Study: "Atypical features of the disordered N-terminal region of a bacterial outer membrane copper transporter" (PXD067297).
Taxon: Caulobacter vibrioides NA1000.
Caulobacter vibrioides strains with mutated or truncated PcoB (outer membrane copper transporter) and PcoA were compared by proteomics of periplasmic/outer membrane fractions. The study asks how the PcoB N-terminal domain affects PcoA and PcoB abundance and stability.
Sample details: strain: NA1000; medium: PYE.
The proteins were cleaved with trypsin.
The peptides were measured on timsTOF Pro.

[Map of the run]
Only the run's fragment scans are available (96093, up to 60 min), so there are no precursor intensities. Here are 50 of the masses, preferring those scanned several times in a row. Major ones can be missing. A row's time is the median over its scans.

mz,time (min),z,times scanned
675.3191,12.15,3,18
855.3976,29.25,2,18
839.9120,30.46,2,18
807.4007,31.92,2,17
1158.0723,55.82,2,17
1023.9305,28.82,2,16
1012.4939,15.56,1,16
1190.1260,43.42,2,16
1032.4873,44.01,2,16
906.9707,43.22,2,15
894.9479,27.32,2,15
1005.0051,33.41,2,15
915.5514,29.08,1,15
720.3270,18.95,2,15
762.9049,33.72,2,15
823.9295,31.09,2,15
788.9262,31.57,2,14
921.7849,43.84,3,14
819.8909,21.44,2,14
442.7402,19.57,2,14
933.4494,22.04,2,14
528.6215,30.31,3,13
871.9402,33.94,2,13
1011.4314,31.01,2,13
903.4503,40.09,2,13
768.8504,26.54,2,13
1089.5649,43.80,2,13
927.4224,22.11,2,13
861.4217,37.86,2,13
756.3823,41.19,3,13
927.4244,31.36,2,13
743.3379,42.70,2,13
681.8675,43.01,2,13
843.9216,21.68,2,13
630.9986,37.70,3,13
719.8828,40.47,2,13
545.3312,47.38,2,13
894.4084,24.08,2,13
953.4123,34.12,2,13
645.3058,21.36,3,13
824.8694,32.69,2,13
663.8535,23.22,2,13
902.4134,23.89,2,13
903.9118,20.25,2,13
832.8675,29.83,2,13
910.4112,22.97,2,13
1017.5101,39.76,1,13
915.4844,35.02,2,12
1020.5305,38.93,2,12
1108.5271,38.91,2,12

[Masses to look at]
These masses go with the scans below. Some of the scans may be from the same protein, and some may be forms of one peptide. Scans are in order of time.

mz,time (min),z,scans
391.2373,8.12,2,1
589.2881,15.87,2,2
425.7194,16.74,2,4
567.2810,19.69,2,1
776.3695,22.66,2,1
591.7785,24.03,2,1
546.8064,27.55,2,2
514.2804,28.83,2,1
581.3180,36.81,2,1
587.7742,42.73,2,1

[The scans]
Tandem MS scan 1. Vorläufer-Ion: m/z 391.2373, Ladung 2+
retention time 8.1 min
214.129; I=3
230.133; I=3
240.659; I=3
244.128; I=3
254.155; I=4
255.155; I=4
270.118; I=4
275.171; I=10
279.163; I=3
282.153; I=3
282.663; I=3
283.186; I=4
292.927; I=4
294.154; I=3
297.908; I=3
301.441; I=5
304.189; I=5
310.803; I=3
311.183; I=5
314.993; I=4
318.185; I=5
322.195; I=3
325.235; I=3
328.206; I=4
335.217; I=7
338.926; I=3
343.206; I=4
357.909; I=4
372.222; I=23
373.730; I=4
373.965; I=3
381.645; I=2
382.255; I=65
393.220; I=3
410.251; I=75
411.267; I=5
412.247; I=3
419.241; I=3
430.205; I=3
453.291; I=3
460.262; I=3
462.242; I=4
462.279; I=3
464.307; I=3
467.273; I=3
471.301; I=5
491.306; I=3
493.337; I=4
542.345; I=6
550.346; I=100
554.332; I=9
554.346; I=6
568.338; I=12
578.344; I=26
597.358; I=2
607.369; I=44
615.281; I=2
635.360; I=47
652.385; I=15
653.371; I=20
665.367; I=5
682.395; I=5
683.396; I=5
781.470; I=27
Marked peaks: b2 at 214.13, b5++ at 254.16, y3 at 275.17, a3 at 283.19, b3-NH3 at 294.15, b3 at 311.18, b7++ at 318.19, y4 at 372.22, a4 at 382.26, b4-NH3 at 393.22, b4 at 410.25, a6 at 550.35, y6 at 568.34, b6 at 578.34, a7 at 607.37, b7 at 635.36, p at 781.47
First choice: GRPVPAGK 99%

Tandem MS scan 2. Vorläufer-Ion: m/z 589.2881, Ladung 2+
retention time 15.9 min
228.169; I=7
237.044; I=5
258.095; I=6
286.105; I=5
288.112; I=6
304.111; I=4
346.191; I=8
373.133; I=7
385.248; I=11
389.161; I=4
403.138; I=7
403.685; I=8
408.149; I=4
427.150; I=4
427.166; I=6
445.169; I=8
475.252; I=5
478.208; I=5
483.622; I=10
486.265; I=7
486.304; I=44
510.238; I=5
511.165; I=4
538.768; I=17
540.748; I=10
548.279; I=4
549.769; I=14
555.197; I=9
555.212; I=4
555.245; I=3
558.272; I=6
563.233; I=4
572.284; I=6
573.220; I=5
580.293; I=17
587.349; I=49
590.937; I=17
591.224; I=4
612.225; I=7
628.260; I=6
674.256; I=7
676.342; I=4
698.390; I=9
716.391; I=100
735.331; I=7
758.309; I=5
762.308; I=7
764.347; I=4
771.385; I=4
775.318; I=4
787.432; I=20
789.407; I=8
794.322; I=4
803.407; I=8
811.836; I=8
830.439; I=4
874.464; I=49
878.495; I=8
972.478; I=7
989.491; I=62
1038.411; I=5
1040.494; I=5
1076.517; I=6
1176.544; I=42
Marked peaks: b3-H2O at 286.11, b3 at 304.11, b4-H2O at 373.13, y3 at 385.25, y4 at 486.30, y10++ at 538.77, a6 at 563.23, b6-H2O at 573.22, p-H2O++ at 580.29, y5 at 587.35, b6 at 591.22, b7-H2O at 674.26, y6-H2O at 698.39, y6 at 716.39, b8-H2O at 775.32, y7 at 787.43, y8 at 874.46, y9-NH3 at 972.48, y9 at 989.49, y10 at 1076.52
First choice: TSDSAETTPLR 99%

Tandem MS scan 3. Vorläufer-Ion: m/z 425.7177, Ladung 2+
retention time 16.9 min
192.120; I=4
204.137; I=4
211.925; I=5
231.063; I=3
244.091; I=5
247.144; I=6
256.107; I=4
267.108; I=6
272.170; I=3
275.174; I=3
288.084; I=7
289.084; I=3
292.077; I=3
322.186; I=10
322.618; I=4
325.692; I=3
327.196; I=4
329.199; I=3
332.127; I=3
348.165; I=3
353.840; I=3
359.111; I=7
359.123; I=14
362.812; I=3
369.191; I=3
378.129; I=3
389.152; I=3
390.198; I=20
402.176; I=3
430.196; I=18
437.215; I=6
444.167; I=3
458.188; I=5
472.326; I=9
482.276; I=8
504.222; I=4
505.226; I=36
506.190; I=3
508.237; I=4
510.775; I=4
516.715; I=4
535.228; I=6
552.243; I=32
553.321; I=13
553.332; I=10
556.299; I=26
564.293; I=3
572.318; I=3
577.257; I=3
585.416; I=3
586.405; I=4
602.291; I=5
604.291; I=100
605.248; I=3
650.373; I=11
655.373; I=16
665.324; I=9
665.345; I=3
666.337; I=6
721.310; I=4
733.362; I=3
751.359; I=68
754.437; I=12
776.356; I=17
Marked peaks: internal-DGA at 244.09, b2 at 247.14, y3 at 275.17, internal-DDG at 288.08, internal-DDGA at 359.12, y4 at 390.20, y5 at 505.23, y6 at 604.29, y7-H2O at 733.36, y7 at 751.36
First choice: VFVDDGAK 99%

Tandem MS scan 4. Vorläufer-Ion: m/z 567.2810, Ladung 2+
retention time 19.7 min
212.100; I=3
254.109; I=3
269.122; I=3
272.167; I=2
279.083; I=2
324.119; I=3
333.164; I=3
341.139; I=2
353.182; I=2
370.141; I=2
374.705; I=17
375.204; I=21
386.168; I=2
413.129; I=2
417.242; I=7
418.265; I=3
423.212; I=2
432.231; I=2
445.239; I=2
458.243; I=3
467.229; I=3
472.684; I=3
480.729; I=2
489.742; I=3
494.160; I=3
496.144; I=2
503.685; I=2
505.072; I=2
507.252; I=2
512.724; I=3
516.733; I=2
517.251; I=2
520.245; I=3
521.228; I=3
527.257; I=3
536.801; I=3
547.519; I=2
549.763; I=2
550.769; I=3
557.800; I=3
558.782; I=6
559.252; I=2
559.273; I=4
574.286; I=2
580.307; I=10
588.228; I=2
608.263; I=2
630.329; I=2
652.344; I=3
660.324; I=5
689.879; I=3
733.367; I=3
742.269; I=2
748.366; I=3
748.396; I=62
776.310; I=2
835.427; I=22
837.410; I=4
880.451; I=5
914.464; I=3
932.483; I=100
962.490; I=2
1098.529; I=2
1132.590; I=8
Marked peaks: internal-PSPA at 353.18, y6++ at 374.71, b4 at 386.17, y3 at 417.24, internal-PAYIE at 574.29, y4 at 580.31, y6 at 748.40, y7 at 835.43, y8-H2O at 914.46, y8 at 932.48
First choice: SNPSPAYIER 99%

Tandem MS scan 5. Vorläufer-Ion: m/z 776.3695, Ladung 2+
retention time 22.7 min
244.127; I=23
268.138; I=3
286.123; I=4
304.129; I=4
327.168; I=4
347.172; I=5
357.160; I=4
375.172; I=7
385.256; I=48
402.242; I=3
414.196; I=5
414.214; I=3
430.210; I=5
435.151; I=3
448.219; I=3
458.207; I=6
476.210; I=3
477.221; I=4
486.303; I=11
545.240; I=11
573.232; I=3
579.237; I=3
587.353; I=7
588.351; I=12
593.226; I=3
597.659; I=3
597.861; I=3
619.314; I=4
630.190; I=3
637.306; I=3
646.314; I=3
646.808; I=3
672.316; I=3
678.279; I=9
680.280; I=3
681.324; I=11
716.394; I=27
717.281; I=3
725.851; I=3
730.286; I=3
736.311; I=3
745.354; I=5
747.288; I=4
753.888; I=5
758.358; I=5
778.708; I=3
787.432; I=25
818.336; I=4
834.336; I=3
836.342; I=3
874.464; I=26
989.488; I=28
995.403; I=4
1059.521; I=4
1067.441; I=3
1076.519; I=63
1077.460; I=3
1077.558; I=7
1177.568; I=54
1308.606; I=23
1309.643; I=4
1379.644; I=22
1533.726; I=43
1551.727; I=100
Against scan 2, this peptide measures about 374.16 Da heavier. Recurring here: that scan's y3, y4, y5, y6, y7, y8, y9 and y10. Moved by the same mass, divided by the ion's charge: scan 2's b3 to 678.28 (b7 here), y10++ to 725.85 (y14++ here).
Marked peaks: b3 at 244.13, a4 at 347.17, b4-H2O at 357.16, b4 at 375.17, y3 at 385.26, internal-MTSD at 435.15, a5 at 448.22, b5-H2O at 458.21, b5 at 476.21, y4 at 486.30, b6-H2O at 545.24, y5 at 587.35, b7 at 678.28, y13-H2O++ at 681.32, y6 at 716.39, y14++ at 725.85, b8-H2O at 747.29, y7 at 787.43, b9-H2O at 818.34, b9 at 836.34, y8 at 874.46, y9 at 989.49, y10 at 1076.52, y11 at 1177.57, y12 at 1308.61, y13 at 1379.64, p at 1551.73
First choice: TAAMTSDSAETTPLR 99%

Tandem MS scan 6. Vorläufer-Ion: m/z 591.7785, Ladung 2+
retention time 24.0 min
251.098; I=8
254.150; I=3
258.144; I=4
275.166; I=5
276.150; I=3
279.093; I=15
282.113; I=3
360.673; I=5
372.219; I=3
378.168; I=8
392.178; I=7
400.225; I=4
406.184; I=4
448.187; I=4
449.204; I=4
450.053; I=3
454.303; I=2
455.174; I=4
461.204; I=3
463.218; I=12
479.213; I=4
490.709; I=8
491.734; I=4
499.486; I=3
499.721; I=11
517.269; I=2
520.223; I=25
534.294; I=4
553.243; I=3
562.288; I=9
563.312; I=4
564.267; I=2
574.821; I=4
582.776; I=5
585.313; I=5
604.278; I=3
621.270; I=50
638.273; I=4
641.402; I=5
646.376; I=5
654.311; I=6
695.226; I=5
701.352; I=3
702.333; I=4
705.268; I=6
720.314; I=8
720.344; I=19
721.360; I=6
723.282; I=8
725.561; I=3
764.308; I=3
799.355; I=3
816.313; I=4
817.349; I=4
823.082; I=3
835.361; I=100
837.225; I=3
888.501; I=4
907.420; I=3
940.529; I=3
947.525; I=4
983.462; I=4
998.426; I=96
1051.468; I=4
Marked peaks: y2-H2O at 258.14, y6++ at 360.67, internal-YDV at 378.17, internal-LYD at 392.18, b4 at 463.22, internal-YDVT at 479.21, y8-H2O++ at 490.71, y8++ at 499.72, y4 at 520.22, a5 at 534.29, b5 at 562.29, p-H2O++ at 582.78, y5 at 621.27, y6-H2O at 702.33, y6 at 720.34, y7-H2O at 817.35, y7 at 835.36, b8 at 907.42, y8 at 998.43
First choice: ALYDVTEDEK 99%

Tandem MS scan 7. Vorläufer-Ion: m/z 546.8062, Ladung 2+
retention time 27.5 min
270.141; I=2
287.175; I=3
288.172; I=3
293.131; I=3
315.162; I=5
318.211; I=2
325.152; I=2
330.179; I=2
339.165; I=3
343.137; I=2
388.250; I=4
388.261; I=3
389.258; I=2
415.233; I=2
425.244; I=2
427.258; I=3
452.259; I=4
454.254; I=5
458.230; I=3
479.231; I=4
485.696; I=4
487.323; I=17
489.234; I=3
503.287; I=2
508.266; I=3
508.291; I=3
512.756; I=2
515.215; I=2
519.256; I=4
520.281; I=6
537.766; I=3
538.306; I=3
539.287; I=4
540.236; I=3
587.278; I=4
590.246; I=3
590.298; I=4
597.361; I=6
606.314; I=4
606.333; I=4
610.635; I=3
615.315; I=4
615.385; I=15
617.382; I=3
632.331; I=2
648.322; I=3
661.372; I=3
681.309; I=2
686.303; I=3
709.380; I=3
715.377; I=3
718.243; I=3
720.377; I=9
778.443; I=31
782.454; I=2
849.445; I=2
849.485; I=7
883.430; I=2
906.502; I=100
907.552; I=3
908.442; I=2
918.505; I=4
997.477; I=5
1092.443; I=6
Marked peaks: b4 at 315.16, y4 at 388.25, y8++ at 425.24, y5 at 487.32, y10++ at 503.29, y6 at 615.39, y7 at 778.44, y8 at 849.49, y9 at 906.50
First choice: SVGAYQVAGLK 99%

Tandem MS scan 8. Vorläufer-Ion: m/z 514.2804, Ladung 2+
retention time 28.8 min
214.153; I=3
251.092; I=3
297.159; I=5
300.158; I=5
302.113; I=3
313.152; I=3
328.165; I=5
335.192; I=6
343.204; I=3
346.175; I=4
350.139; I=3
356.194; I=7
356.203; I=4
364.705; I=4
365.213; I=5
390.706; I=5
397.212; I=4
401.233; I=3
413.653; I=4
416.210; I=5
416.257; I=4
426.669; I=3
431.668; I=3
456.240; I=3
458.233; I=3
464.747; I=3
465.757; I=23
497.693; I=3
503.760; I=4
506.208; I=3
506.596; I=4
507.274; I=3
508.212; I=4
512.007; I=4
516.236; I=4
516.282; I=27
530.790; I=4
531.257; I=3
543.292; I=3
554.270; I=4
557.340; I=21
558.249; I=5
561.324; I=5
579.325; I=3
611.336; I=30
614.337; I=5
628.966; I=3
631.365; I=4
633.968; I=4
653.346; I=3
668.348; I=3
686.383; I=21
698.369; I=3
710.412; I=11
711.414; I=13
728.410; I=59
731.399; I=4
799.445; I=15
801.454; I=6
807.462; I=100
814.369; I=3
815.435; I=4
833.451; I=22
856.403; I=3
Marked peaks: b3 at 300.16, y6-NH3++ at 356.19, y6++ at 364.71, b4 at 397.21, y4-NH3 at 543.29, y5-NH3 at 614.34, y5 at 631.37, y6 at 728.41, y7 at 799.45
First choice: EVAPAQWVK 90%

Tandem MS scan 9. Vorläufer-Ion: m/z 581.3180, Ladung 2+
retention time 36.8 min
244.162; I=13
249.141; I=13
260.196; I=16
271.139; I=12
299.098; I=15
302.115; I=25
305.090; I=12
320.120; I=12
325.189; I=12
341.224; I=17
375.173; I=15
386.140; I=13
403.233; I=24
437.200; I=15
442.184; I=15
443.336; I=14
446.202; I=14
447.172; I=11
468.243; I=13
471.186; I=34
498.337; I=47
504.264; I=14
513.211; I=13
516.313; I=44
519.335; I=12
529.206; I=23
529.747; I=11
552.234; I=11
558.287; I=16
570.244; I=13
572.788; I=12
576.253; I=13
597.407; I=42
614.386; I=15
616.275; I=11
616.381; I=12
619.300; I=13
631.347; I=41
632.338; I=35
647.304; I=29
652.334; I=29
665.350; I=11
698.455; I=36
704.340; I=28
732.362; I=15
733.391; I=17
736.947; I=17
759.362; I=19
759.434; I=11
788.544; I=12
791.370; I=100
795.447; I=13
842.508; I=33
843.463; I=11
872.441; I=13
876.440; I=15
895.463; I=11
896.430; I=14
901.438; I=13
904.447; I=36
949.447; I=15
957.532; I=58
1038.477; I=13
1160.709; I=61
Marked peaks: b3-H2O at 302.12, b3 at 320.12, y4 at 498.34, y5 at 597.41, y6 at 698.46, b8-H2O at 759.36, y8 at 842.51, b9-H2O at 872.44, y9 at 957.53
First choice: GFDGSTVLIPR 99%

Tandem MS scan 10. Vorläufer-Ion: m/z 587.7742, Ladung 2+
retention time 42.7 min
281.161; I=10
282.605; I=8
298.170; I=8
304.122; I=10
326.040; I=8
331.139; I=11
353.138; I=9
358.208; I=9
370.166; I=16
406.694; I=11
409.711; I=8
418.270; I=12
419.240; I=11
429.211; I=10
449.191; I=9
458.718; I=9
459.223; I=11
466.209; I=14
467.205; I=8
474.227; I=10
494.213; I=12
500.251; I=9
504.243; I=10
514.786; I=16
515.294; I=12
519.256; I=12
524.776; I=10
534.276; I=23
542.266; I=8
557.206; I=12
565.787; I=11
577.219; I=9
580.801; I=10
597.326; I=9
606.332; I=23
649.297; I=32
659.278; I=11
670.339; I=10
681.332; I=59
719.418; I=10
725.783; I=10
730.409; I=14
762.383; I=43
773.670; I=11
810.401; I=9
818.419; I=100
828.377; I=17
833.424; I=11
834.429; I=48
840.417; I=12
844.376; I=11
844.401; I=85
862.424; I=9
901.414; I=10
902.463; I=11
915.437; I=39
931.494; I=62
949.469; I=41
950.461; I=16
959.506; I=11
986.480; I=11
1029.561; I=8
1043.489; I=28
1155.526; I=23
Marked peaks: b4 at 331.14, y3 at 419.24, a5 at 466.21, b5 at 494.21, y4 at 534.28, internal-YFDM at 557.21, y5 at 681.33, y6 at 844.40, y7 at 915.44, y8 at 986.48, y9 at 1043.49
First choice: MGAAYFDMLR 99%

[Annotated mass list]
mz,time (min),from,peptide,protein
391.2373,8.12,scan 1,GRPVPAGK,coxE
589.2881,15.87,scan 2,TSDSAETTPLR,coxE
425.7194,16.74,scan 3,VFVDDGAK,DUF1800 domain-containing protein (A0A0H3CAT6)
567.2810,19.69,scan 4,SNPSPAYIER,DUF1800 domain-containing protein (A0A0H3CAT6)
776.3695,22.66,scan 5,TAAMTSDSAETTPLR,coxE
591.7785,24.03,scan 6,ALYDVTEDEK,coxE
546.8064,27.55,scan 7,SVGAYQVAGLK,DUF1800 domain-containing protein (A0A0H3CAT6)
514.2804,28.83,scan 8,EVAPAQWVK,DUF1800 domain-containing protein (A0A0H3CAT6)
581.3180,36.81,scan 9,GFDGSTVLIPR,"Type IV secretory pathway, VirB10 channel protein (A0A0H3C993)"
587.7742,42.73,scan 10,MGAAYFDMLR,DUF1800 domain-containing protein (A0A0H3CAT6)

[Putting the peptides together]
- Scans 1, 2, 5 and 6: 4 peptides of Protoheme IX farnesyltransferase (coxE, A0A0H3CDA3). These scans cover residues 4-18, 95-102 and 290-299 of its 339 residues.
- Scans 3, 4, 7, 8 and 10: 5 peptides of DUF1800 domain-containing protein (CCNA_02497, A0A0H3CAT6). These scans cover residues 83-91, 170-179, 330-340, 367-376 and 380-387 of its 601 residues.